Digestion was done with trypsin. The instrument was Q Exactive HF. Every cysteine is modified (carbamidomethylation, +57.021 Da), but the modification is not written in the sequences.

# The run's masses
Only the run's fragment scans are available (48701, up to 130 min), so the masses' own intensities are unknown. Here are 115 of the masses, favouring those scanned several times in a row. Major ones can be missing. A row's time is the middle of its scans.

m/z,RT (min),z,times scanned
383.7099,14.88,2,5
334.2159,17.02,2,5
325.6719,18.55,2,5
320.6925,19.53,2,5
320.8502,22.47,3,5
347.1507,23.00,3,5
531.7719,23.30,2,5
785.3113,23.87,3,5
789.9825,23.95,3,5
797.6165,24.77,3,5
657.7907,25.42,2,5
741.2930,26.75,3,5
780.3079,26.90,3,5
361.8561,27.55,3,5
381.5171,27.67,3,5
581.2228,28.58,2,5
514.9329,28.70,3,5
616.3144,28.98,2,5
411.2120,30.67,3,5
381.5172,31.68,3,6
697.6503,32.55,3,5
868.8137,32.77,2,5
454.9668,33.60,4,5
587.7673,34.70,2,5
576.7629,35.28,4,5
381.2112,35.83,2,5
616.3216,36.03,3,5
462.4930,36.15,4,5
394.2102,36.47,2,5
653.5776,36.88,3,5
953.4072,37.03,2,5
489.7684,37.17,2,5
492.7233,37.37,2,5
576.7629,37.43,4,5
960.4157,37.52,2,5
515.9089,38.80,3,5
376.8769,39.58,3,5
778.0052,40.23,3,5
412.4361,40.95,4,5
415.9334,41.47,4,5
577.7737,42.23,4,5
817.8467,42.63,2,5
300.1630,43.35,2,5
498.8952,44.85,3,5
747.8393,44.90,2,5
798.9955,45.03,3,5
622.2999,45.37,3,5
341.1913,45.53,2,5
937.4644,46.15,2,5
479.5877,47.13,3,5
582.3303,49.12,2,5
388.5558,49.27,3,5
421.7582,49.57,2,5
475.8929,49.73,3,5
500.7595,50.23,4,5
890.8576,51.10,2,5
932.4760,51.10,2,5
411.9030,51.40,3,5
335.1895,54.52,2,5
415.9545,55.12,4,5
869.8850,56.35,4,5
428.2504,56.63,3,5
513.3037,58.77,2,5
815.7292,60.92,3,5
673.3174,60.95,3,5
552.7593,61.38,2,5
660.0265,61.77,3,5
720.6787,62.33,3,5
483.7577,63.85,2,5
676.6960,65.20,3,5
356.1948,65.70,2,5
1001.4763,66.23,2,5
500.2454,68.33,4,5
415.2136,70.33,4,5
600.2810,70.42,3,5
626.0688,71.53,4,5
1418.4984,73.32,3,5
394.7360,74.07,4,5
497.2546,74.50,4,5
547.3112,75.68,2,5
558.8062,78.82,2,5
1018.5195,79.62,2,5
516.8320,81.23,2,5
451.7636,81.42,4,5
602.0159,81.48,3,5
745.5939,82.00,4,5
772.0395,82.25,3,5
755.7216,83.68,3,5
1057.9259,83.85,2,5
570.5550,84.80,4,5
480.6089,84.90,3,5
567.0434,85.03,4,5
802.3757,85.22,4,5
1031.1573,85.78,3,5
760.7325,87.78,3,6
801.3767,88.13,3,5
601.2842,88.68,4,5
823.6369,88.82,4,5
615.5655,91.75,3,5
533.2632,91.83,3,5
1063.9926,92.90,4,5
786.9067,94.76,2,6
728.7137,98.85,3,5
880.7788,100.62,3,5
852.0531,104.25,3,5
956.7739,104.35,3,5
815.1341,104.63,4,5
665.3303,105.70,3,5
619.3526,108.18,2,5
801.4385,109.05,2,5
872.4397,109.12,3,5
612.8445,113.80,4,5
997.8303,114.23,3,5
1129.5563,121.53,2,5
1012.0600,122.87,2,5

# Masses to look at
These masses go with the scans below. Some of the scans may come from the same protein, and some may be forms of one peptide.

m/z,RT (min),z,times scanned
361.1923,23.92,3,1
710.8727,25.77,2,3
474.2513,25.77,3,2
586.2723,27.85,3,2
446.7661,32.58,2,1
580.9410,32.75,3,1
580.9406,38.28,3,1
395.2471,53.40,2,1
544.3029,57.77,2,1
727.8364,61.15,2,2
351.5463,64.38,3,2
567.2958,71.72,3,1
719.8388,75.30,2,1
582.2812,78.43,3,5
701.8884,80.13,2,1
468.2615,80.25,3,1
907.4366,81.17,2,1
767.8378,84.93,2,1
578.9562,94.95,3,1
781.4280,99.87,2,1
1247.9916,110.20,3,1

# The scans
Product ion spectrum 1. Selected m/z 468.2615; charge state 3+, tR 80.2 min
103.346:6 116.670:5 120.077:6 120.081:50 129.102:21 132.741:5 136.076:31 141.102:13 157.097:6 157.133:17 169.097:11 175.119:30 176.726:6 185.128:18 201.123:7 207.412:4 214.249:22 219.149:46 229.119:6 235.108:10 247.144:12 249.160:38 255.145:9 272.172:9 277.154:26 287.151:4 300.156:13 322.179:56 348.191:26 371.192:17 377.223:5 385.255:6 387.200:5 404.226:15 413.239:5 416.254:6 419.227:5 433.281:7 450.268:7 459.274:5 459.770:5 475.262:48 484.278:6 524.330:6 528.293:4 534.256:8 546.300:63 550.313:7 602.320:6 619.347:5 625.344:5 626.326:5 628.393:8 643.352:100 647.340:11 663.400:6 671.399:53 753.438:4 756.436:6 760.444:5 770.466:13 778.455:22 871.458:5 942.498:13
Peptide call: LYAIADLPAATQR [0.99]
Ions assigned: y6 at 643.35, y5 at 546.30, y6 2+ at 322.18, y4 at 475.26, a2 at 249.16, immonium Y at 136.08, y1 at 175.12, b2 at 277.15, b3 at 348.19, int(AI) at 185.13, int(AIAD) at 371.19, int(AI-CO) at 157.13, y3 at 404.23, int(IAD) at 300.16, y9 at 942.50, int(PA-CO) at 141.10, b6 at 647.34, int(PA) at 169.10, int(YA) at 235.11, int(DL-CO) at 201.12, int(DL) at 229.12, y7 at 756.44, int(YAIA) at 419.23, y8 at 871.46, y3-NH3 at 387.20, a6 at 619.35, y6-H2O at 625.34, y6-NH3 at 626.33, int(IADL) at 413.24, y10 2+ at 528.29

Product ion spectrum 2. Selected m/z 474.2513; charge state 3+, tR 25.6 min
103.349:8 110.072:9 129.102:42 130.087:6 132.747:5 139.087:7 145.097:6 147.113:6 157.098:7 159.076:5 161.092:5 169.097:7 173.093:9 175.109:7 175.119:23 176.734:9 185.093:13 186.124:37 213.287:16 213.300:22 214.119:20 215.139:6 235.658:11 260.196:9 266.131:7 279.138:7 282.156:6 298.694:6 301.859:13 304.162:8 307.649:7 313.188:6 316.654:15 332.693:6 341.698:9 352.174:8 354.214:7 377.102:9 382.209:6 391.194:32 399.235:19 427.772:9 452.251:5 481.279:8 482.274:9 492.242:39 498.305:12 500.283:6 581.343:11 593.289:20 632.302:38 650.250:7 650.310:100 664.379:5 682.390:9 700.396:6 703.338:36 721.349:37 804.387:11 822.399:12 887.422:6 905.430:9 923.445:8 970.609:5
Peptide call: GKNVVTTAGTTSER [0.99]
Ions assigned: y6 at 650.31, y4 at 492.24, y6-H2O at 632.30, b2 at 186.12, y7 at 721.35, y7-H2O at 703.34, y3 at 391.19, y1 at 175.12, int(NV) at 214.12, y5 at 593.29, b4 at 399.24, y6-H2O 2+ at 316.65, b5 at 498.31, y8 at 822.40, b6-H2O at 581.34, y8-H2O at 804.39, b7-H2O 2+ at 341.70, b7-H2O at 682.39, y9-H2O at 905.43, int(TA) at 173.09, y7-H2O 2+ at 352.17, b5-NH3 at 481.28, y9 at 923.45, y2 at 304.16, b2-NH3 at 169.10, b7 at 700.40, int(TA-CO) at 145.10, b3-H2O at 282.16, b4-NH3 at 382.21, int(NVV) at 313.19, int(GT) at 159.08

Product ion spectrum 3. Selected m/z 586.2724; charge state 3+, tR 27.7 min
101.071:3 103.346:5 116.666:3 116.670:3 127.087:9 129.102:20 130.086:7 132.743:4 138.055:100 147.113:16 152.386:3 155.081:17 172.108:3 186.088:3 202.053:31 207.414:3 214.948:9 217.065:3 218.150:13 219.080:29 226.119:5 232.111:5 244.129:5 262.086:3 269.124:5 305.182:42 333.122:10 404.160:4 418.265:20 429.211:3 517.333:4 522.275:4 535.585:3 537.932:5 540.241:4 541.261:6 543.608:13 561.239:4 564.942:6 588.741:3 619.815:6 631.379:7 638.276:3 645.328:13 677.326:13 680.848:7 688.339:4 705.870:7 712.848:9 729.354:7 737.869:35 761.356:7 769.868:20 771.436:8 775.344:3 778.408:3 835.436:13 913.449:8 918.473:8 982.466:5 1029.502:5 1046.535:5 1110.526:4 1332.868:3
Peptide call: AM(+15.99)NADKQM(+31.99)GMNVISAK [0.45]; else AM(+15.99)NADKQMGM(+31.99)NVISAK [0.45]
Ions assigned, assuming the first: y3 at 305.18, b2 at 219.08, y14 2+ at 769.87, y4 at 418.27, y1-H2O at 129.10, b2-CH4SO at 155.08, y1 at 147.11, y2 at 218.15, y12 2+ at 677.33, b3 at 333.12, y13 2+ at 712.85, y6 at 631.38, y14-NH3 2+ at 761.36, y1-NH3 at 130.09, y11 2+ at 619.82, precursor-CH4SO 3+ at 564.94, b3-CH4SO at 269.12, y9 at 982.47, y5 at 517.33, b4 at 404.16, y10 at 1110.53, immonium Q at 101.07, b7 at 775.34, int(NADK) at 429.21

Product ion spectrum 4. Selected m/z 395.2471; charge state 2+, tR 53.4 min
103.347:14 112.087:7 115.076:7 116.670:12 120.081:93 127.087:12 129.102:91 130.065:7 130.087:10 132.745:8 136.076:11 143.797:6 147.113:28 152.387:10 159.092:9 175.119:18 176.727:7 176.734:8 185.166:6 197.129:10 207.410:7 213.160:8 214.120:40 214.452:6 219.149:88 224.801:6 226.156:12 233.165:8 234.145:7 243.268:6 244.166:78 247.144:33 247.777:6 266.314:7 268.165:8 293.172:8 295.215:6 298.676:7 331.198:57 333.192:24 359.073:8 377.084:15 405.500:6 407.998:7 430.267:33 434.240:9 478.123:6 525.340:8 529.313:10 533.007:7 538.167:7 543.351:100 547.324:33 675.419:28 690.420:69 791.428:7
Peptide call: VFIVSPK [0.99]
Ions assigned: y5 at 543.35, immonium F at 120.08, y1-H2O at 129.10, a2 at 219.15, y2 at 244.17, y6 at 690.42, y3 at 331.20, b2 at 247.14, y4 at 430.27, y1 at 147.11, y2-H2O at 226.16, y1-NH3 at 130.09, int(IV) at 213.16, y5-H2O at 525.34, int(IV-CO) at 185.17

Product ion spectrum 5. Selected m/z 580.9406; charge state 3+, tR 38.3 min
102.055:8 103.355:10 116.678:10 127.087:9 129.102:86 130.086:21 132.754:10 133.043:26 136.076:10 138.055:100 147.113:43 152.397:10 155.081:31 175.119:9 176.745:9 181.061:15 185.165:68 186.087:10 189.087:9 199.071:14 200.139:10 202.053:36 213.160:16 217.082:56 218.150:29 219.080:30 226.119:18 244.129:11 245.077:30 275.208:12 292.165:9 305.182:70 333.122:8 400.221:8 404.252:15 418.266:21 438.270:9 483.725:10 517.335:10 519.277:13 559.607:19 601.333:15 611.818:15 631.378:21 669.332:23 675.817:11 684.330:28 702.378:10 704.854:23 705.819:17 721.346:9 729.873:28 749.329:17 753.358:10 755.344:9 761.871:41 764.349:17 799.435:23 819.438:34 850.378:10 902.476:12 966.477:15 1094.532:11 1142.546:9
Peptide call: AM(+15.99)NADKQM(+15.99)GMNVISAK [0.95]
Ions assigned: y1-H2O at 129.10, y3 at 305.18, y1 at 147.11, y14 2+ at 761.87, y8 at 819.44, b2-CH4SO at 155.08, b2 at 219.08, y2 at 218.15, y14-CH4SO 2+ at 729.87, y13 2+ at 704.85, y12 2+ at 669.33, y1-NH3 at 130.09, y4 at 418.27, y6 at 631.38, precursor-CH4SO 3+ at 559.61, y11 2+ at 611.82, y9 at 966.48, y9-CH4SO at 902.48, y10 at 1094.53, y5 at 517.34, y14-NH3 2+ at 753.36, y2-H2O at 200.14, b3 at 333.12

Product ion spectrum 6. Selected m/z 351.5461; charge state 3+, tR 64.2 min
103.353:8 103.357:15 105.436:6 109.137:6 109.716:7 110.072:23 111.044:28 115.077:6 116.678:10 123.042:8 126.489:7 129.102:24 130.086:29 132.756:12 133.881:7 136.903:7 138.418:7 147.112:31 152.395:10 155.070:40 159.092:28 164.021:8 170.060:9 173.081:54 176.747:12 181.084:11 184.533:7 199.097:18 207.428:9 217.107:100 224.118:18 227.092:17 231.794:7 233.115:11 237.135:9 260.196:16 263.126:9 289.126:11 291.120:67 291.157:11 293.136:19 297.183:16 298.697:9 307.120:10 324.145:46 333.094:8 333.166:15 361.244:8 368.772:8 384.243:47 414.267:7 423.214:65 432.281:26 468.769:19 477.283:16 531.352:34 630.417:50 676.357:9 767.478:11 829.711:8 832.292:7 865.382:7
Peptide call: VWHVVATLK [0.99]
Ions assigned: b3 at 423.21, y6 at 630.42, y7 2+ at 384.24, y5 at 531.35, y1 at 147.11, y1-NH3 at 130.09, immonium W at 159.09, y4 at 432.28, y1-H2O at 129.10, immonium H at 110.07, y8-NH3 2+ at 468.77, y8 2+ at 477.28, y2 at 260.20, y7 at 767.48, y3 at 361.24, y4-H2O at 414.27

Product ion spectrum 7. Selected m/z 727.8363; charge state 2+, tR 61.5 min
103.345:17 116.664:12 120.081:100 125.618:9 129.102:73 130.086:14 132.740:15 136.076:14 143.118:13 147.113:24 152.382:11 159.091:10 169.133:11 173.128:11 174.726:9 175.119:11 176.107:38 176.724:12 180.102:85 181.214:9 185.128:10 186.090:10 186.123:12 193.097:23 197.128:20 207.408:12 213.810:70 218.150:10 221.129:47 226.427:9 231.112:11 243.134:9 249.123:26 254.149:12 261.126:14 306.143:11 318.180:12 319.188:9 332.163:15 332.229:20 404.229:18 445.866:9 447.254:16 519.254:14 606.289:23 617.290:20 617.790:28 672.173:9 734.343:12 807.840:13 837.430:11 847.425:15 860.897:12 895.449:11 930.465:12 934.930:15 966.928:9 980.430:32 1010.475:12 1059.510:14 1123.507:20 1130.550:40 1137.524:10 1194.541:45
Peptide call: LM(+15.99)AEM(+15.99)LQSDWAK [0.99]
Ions assigned: y1-H2O at 129.10, y10 at 1194.54, y10-CH4SO at 1130.55, y1 at 147.11, y5 at 606.29, y9 at 1123.51, b2-CH4SO at 197.13, y3 at 404.23, b3 at 332.16, y7 at 847.43, y9-CH4SO at 1059.51, y4 at 519.25, y1-NH3 at 130.09, b2 at 261.13, y6 at 734.34, y8-CH4SO at 930.47, y2 at 218.15, immonium W at 159.09

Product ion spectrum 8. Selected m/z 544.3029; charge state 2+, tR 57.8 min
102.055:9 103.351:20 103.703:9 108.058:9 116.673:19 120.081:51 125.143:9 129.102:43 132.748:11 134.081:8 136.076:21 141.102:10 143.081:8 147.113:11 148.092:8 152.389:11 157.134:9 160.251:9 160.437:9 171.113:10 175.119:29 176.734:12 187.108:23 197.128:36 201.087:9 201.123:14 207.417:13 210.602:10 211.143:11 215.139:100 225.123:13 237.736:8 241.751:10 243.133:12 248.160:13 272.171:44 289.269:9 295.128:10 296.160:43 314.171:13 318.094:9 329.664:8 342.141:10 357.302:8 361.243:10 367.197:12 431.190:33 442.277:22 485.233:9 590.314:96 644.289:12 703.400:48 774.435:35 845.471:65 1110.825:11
Peptide call: EIAALGGDITK [0.99]
Ions assigned: a2 at 215.14, y6 at 590.31, y9 at 845.47, y7 at 703.40, b3-H2O at 296.16, y1-H2O at 129.10, y8 at 774.44, b3 at 314.17, y2 at 248.16, b2-H2O at 225.12, b4-H2O at 367.20, b2 at 243.13, y1 at 147.11, y3 at 361.24, int(LG) at 171.11, a1 at 102.06, int(AA) at 143.08

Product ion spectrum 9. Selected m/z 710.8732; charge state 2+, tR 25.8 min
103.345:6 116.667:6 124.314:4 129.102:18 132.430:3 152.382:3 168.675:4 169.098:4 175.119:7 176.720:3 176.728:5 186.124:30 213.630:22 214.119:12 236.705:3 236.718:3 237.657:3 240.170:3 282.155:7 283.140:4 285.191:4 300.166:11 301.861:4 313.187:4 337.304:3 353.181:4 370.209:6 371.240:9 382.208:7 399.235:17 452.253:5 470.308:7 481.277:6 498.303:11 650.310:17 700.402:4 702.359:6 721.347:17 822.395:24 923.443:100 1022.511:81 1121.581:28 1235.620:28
The same neutral mass as scan 2, in a different charge state and at about the same time. Shared peaks include scan 2's b4, b5, b7, y1, y6, y7, y8 and y9.
Peptide call: GKNVVTTAGTTSER [0.99]
Ions assigned: y9 at 923.44, y10 at 1022.51, b2 at 186.12, y11 at 1121.58, y12 at 1235.62, y8 at 822.40, y7 at 721.35, b4 at 399.24, y6 at 650.31, int(NV) at 214.12, b3 at 300.17, b5 at 498.30, a4 at 371.24, y1 at 175.12, b3-H2O at 282.16, b4-NH3 at 382.21, a5 at 470.31, precursor-NH3 2+ at 702.36, b5-NH3 at 481.28, b2-NH3 at 169.10, b3-NH3 at 283.14, b7 at 700.40, int(NVV) at 313.19

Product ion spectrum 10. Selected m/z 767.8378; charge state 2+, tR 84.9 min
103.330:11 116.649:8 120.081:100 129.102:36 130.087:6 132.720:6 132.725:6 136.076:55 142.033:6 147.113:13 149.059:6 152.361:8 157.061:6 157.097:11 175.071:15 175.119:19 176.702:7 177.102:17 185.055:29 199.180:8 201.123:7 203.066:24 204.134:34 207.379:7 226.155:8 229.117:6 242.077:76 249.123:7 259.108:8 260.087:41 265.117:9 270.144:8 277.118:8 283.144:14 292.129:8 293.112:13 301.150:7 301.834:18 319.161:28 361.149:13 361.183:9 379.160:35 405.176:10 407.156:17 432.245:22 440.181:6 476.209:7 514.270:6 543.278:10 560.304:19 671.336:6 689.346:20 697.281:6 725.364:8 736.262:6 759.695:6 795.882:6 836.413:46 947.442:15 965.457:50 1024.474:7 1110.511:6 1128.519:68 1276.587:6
Peptide call: DSGFYEFEQLDGK [0.99]
Ions assigned: immonium F at 120.08, b3-H2O at 242.08, y9 at 1128.52, immonium Y at 136.08, y8 at 965.46, y7 at 836.41, b3 at 260.09, y1-H2O at 129.10, a4 at 379.16, y2 at 204.13, b2-H2O at 185.06, y3 at 319.16, b2 at 203.07, y4 at 432.25, y6 at 689.35, y5 at 560.30, b4 at 407.16, a2 at 175.07, y8-H2O at 947.44, int(YE) at 293.11, y1 at 147.11, y5-NH3 at 543.28, int(FEQ) at 405.18, int(YE-CO) at 265.12, int(EF) at 277.12, int(SGF) at 292.13, int(EF-H2O) at 259.11, y3-H2O at 301.15, int(LD-CO) at 201.12, int(EF-CO) at 249.12, y6-H2O at 671.34, int(FYE) at 440.18, int(LD) at 229.12, y1-NH3 at 130.09, y9-H2O at 1110.51

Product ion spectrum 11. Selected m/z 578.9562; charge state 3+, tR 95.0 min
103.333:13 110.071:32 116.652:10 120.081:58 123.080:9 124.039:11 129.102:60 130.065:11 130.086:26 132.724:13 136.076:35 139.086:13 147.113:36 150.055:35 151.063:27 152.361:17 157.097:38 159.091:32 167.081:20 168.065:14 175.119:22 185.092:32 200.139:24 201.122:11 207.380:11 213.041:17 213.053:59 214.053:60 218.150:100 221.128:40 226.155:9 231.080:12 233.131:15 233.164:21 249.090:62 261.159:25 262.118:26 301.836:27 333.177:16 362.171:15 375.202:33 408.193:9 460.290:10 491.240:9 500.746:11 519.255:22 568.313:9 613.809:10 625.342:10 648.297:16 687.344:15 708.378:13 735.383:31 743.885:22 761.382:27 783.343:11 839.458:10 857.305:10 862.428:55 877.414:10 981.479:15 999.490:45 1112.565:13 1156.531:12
Peptide call: TM(+15.99)LFNIHTLEWDAK [0.99]
Ions assigned: y2 at 218.15, b2 at 249.09, y1-H2O at 129.10, immonium F at 120.08, y7 at 862.43, y8 at 999.49, y1 at 147.11, int(LFN) at 375.20, b2-CH4SO at 185.09, immonium H at 110.07, immonium W at 159.09, y6 at 761.38, int(FN) at 262.12, y1-NH3 at 130.09, int(LF) at 261.16, y2-H2O at 200.14, y12 2+ at 743.89, y4 at 519.26, int(LF-CO) at 233.16, y5 at 648.30, y3 at 333.18, y11 2+ at 687.34, y8-H2O at 981.48, b3 at 362.17, y9 at 1112.57, b2-H2O at 231.08, y2-NH3 at 201.12, y10 2+ at 613.81, int(M(+15.99)LF) at 408.19

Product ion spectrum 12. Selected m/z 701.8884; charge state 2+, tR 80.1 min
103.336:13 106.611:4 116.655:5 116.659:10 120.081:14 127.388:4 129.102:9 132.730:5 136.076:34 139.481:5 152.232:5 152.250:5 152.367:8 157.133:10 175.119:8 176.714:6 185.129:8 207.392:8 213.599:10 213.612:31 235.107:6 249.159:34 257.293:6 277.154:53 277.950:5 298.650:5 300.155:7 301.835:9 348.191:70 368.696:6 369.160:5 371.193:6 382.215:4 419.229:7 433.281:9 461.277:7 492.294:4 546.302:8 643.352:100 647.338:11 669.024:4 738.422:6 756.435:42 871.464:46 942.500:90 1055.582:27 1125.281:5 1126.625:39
The same neutral mass as scan 1, in a different charge state and at about the same time. Recurring here: that scan's b3, b6, y1, y5, y6, y7, y8 and y9.
Peptide call: LYAIADLPAATQR [0.99]
Ions assigned: y6 at 643.35, y9 at 942.50, b3 at 348.19, b2 at 277.15, y8 at 871.46, y7 at 756.44, y11 at 1126.63, a2 at 249.16, immonium Y at 136.08, y10 at 1055.58, b6 at 647.34, int(AI-CO) at 157.13, a4 at 433.28, y1 at 175.12, int(AI) at 185.13, y5 at 546.30, int(YAIA) at 419.23, int(IAD) at 300.16, b4 at 461.28, int(AIAD) at 371.19, int(YA) at 235.11, y7-H2O at 738.42

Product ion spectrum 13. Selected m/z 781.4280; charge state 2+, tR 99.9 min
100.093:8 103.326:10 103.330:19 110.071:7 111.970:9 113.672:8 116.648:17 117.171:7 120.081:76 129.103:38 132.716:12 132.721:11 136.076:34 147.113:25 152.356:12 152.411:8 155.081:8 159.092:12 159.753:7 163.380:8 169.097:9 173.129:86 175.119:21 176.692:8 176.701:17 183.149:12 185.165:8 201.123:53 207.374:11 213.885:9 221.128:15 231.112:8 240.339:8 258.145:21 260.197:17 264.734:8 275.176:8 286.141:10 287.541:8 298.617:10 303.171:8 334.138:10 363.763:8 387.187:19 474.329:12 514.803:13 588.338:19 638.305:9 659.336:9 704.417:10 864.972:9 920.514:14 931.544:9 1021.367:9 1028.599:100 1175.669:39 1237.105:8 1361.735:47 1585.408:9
Peptide call: TVGEFPNLTETLLK [0.99]
Ions assigned: y9 at 1028.60, a2 at 173.13, immonium F at 120.08, b2 at 201.12, y12 at 1361.74, y10 at 1175.67, y1-H2O at 129.10, y1 at 147.11, b3 at 258.15, y10 2+ at 588.34, b4 at 387.19, y2 at 260.20, y9 2+ at 514.80, y4 at 474.33, int(GEF) at 334.14, int(VGE) at 286.14, y6 at 704.42, y8 at 931.54

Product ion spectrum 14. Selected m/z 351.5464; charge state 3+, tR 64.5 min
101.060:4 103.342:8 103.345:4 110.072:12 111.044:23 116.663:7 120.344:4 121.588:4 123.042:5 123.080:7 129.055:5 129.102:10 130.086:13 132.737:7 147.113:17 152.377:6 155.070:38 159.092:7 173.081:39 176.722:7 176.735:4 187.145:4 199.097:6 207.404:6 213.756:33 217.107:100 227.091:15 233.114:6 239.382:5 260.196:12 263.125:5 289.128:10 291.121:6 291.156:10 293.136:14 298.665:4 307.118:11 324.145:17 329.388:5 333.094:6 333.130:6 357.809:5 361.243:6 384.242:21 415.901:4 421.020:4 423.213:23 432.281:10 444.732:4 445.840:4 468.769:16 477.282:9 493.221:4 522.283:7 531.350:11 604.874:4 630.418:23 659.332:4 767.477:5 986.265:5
Same precursor as scan 6 and at about the same time. The peaks in common include scan 6's y2, y3, y4, y5, y6, y7, y7 2+ and y8 2+.
Peptide call: VWHVVATLK [0.99]
Ions assigned: y6 at 630.42, b3 at 423.21, y7 2+ at 384.24, y1 at 147.11, y8-NH3 2+ at 468.77, y1-NH3 at 130.09, immonium H at 110.07, y2 at 260.20, y5 at 531.35, y1-H2O at 129.10, y4 at 432.28, y8 2+ at 477.28, immonium W at 159.09, b4 at 522.28, y3 at 361.24, y7 at 767.48

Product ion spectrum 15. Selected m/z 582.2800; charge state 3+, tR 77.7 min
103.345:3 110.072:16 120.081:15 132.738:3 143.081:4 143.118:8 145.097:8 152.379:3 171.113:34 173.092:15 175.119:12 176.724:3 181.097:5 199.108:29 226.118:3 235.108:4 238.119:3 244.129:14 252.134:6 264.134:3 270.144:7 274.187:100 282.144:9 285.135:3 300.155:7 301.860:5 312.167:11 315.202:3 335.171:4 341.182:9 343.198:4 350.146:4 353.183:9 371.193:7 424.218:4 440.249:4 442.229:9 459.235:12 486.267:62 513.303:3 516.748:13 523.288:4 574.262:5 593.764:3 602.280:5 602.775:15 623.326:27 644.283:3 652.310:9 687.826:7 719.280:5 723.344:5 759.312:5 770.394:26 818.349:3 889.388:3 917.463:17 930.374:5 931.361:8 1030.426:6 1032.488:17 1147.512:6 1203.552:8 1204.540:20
Peptide call: EGLAAAEKHSEGNFER [0.90]
Ions assigned: immonium H at 110.07, immonium F at 120.08, y1 at 175.12, b5 at 442.23, y11 2+ at 652.31, b4-H2O at 353.18, b3-H2O at 282.14, b4 at 371.19, y12 2+ at 687.83, b3 at 300.16, y13 2+ at 723.34, b5-H2O at 424.22, a4 at 343.20, y3 2+ at 226.12

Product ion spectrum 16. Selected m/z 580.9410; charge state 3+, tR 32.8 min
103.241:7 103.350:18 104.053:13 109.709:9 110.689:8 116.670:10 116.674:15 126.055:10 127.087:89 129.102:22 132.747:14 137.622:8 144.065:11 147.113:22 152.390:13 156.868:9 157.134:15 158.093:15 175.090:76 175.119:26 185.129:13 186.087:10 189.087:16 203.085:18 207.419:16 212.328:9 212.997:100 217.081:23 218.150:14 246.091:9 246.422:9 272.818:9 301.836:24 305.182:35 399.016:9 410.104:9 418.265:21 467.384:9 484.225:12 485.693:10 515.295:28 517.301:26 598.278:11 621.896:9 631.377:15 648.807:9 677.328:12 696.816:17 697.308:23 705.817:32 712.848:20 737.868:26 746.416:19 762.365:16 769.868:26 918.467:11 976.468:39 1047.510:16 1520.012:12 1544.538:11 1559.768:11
Same precursor as scan 5, but 6 min earlier. A modification may sit on another residue here, which would move the fragments between the two sites. Shared peaks include scan 5's y1, y2, y3, y4 and y6.
Peptide call: AMNADKQM(+15.99)GM(+15.99)NVISAK [0.99]
Ions assigned: a2 at 175.09, y3 at 305.18, y14 2+ at 769.87, y14-CH4SO 2+ at 737.87, y1 at 147.11, y1-H2O at 129.10, y4 at 418.27, y13 2+ at 712.85, b2 at 203.09, y6 at 631.38, y2 at 218.15, immonium M at 104.05, y12 2+ at 677.33, y9-CH4SO at 918.47

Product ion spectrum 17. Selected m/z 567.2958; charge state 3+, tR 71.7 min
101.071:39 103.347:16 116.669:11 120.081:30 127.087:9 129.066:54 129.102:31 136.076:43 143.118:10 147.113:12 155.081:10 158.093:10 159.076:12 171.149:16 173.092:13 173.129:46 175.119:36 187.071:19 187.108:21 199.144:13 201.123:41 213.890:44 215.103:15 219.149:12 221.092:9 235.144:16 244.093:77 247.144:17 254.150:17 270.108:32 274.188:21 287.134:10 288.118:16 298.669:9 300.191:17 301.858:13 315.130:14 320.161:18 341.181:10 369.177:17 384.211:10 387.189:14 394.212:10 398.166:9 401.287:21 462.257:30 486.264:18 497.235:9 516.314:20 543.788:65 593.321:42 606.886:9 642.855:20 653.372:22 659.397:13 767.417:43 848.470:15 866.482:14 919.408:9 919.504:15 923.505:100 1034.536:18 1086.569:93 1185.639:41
Peptide call: GADATVVYGVNHDILR [0.99]
Ions assigned: y8 at 923.51, y9 at 1086.57, b3 at 244.09, y9 2+ at 543.79, b2 at 129.07, int(TV-CO) at 173.13, y6 at 767.42, immonium Y at 136.08, y10 2+ at 593.32, int(TV) at 201.12, y10 at 1185.64, a2 at 101.07, y1 at 175.12, int(DAT-H2O) at 270.11, y8 2+ at 462.26, y5 at 653.37, y3 at 401.29, y11 2+ at 642.86, y4 at 516.31, int(AD) at 187.07, int(VYG) at 320.16, y13 3+ at 486.26, int(TVV) at 300.19, int(DAT) at 288.12, int(VV-CO) at 171.15, y7-H2O at 848.47, int(DATV) at 387.19, y7 at 866.48, b4 at 315.13, int(AT) at 173.09, int(VV) at 199.14, int(AD-CO) at 159.08, a4 at 287.13, y6 2+ at 384.21, y1-NH3 at 158.09, int(AT-H2O) at 155.08, b5-H2O at 398.17, b6-H2O at 497.24, int(YG) at 221.09

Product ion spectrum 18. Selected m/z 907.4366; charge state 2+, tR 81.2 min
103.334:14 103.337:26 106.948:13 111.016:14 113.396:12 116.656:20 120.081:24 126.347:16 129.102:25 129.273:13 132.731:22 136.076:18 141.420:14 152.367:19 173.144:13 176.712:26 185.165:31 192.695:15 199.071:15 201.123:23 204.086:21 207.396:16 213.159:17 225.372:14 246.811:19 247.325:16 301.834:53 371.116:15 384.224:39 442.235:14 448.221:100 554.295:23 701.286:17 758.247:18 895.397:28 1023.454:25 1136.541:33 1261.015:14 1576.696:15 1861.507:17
Peptide call: VINGFM(+15.99)IQGGGFEP(+15.99)GMK [0.20]; else VINGFM(+15.99)IQGGGFEPGM(+15.99)K [0.20]; else none of these [0.60]
Ions assigned, assuming the first: y4 at 448.22, b4 at 384.22, y11 at 1136.54, a2 at 185.17, y9 at 895.40, y10 at 1023.45, y1-H2O at 129.10, immonium F at 120.08, b2 at 213.16

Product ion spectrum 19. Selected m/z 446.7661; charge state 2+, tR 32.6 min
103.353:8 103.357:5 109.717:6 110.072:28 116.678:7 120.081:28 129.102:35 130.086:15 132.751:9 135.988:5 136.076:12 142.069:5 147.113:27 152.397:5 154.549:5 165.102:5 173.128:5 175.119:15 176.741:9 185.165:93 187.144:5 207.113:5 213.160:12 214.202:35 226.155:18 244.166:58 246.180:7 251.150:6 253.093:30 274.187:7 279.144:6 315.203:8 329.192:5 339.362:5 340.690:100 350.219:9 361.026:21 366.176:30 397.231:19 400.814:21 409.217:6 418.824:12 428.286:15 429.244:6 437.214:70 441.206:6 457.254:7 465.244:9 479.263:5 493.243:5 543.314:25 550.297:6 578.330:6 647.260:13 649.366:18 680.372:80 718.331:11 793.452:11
Peptide call: VIHDLAPK [0.99]
Ions assigned: y6 2+ at 340.69, a2 at 185.17, y6 at 680.37, int(HDLA) at 437.21, y2 at 244.17, y1-H2O at 129.10, int(HD) at 253.09, int(IHD) at 366.18, immonium H at 110.07, y1 at 147.11, y5 at 543.31, y7 2+ at 397.23, y2-H2O at 226.16, b6 at 649.37, y1-NH3 at 130.09, y4 at 428.29, b2 at 213.16, y7 at 793.45, b3 at 350.22, b4 at 465.24, y3 at 315.20, int(IH) at 251.15, b5 at 578.33, int(IHDL) at 479.26

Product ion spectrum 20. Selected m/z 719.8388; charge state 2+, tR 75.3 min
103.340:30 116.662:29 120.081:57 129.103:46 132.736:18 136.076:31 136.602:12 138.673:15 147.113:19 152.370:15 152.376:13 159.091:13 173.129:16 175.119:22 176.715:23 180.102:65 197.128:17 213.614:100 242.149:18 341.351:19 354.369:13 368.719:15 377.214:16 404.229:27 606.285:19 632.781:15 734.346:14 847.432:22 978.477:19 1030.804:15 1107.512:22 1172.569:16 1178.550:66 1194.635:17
Against scan 7, this peptide measures about 16.00 Da lighter. Recurring here: scan 7's y1, y3, y5, y6 and y7. Shifted by that mass: that scan's y9 to 1107.51, y10 to 1178.55.
Peptide call: LM(+15.99)AEMLQSDWAK [0.99]
Ions assigned: y10 at 1178.55, y1-H2O at 129.10, y3 at 404.23, y9 at 1107.51, y7 at 847.43, y8 at 978.48, y1 at 147.11, y5 at 606.29, b2-CH4SO at 197.13, y6 at 734.35, immonium W at 159.09

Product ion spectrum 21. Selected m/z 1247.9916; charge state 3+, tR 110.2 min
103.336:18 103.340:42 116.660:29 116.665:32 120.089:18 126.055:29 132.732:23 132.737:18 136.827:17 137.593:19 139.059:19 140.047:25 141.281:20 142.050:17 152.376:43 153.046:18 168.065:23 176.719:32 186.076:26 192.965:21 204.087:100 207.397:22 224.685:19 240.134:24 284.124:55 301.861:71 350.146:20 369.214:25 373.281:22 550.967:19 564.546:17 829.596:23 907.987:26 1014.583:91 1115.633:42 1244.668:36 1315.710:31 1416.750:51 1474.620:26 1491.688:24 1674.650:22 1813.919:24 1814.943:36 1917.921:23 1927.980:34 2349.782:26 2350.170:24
Peptide call: GTVLNLALGFSHPVDYELPEGITAETPSQTDILIK with an M+3 precursor [0.60]; else none of these [0.40]
Ions assigned: y9 at 1014.58, int(PEG) at 284.12, y13 at 1416.75, y10 at 1115.63, y11 at 1244.67, y12 at 1315.71, b17 at 1813.92, b3-H2O at 240.13, y3 at 373.28

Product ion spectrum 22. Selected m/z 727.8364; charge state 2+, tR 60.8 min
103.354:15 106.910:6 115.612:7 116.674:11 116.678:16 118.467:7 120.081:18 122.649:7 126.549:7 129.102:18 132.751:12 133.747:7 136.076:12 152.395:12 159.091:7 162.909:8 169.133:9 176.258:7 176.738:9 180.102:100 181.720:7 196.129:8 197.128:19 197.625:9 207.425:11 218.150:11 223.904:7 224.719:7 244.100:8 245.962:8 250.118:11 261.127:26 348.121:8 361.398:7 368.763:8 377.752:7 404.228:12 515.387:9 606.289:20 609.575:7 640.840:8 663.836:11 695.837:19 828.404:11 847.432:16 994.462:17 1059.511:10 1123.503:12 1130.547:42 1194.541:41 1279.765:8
The same precursor as scan 7. The peaks in common include scan 7's b2, y2, y3, y5, y7, y9 and y10.
Peptide call: LM(+15.99)AEM(+15.99)LQSDWAK [0.99]
Ions assigned: y10-CH4SO at 1130.55, y10 at 1194.54, b2 at 261.13, y5 at 606.29, b2-CH4SO at 197.13, precursor-CH4SO 2+ at 695.84, y1-H2O at 129.10, y8 at 994.46, y7 at 847.43, y3 at 404.23, y9 at 1123.50, y2 at 218.15, y9-CH4SO at 1059.51, int(M(+15.99)AE) at 348.12, immonium W at 159.09

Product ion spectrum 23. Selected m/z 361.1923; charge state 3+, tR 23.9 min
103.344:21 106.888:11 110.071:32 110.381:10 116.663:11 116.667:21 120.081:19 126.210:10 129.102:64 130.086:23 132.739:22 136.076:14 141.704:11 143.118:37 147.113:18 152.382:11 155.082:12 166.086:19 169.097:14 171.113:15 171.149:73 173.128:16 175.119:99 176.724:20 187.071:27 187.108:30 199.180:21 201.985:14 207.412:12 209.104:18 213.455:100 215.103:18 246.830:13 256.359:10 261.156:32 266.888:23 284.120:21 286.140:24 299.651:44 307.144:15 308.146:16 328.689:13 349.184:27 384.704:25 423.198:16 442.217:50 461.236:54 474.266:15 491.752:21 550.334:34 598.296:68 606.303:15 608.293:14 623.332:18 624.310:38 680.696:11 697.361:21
Peptide call: VVDAVHAEGGK [0.99]
Ions assigned: a2 at 171.15, y6 at 598.30, y1-H2O at 129.10, y5 at 461.24, y9 2+ at 442.22, y6 2+ at 299.65, immonium H at 110.07, y3 at 261.16, y2-NH3 at 187.11, y7 2+ at 349.18, y8 2+ at 384.70, int(VDA) at 286.14, y1-NH3 at 130.09, y10 2+ at 491.75, y7 at 697.36, y1 at 147.11, int(DAVH) at 423.20

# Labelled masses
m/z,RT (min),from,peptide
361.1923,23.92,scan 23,VVDAVHAEGGK
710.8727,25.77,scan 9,GKNVVTTAGTTSER
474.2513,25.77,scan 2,GKNVVTTAGTTSER
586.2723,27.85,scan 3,AM(+15.99)NADKQM(+31.99)GMNVISAK (site uncertain)
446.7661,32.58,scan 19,VIHDLAPK
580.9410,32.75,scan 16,AMNADKQM(+15.99)GM(+15.99)NVISAK
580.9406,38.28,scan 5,AM(+15.99)NADKQM(+15.99)GMNVISAK
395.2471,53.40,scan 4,VFIVSPK
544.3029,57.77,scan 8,EIAALGGDITK
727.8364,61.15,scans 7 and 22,LM(+15.99)AEM(+15.99)LQSDWAK
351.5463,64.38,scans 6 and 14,VWHVVATLK
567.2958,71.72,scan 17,GADATVVYGVNHDILR
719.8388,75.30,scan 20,LM(+15.99)AEMLQSDWAK
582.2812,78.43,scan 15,EGLAAAEKHSEGNFER
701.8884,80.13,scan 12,LYAIADLPAATQR
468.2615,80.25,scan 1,LYAIADLPAATQR
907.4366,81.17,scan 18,VINGFM(+15.99)IQGGGFEP(+15.99)GMK (only a guess)
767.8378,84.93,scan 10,DSGFYEFEQLDGK
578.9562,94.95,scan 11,TM(+15.99)LFNIHTLEWDAK
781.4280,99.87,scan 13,TVGEFPNLTETLLK
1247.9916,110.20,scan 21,GTVLNLALGFSHPVDYELPEGITAETPSQTDILIK with an M+3 precursor (uncertain)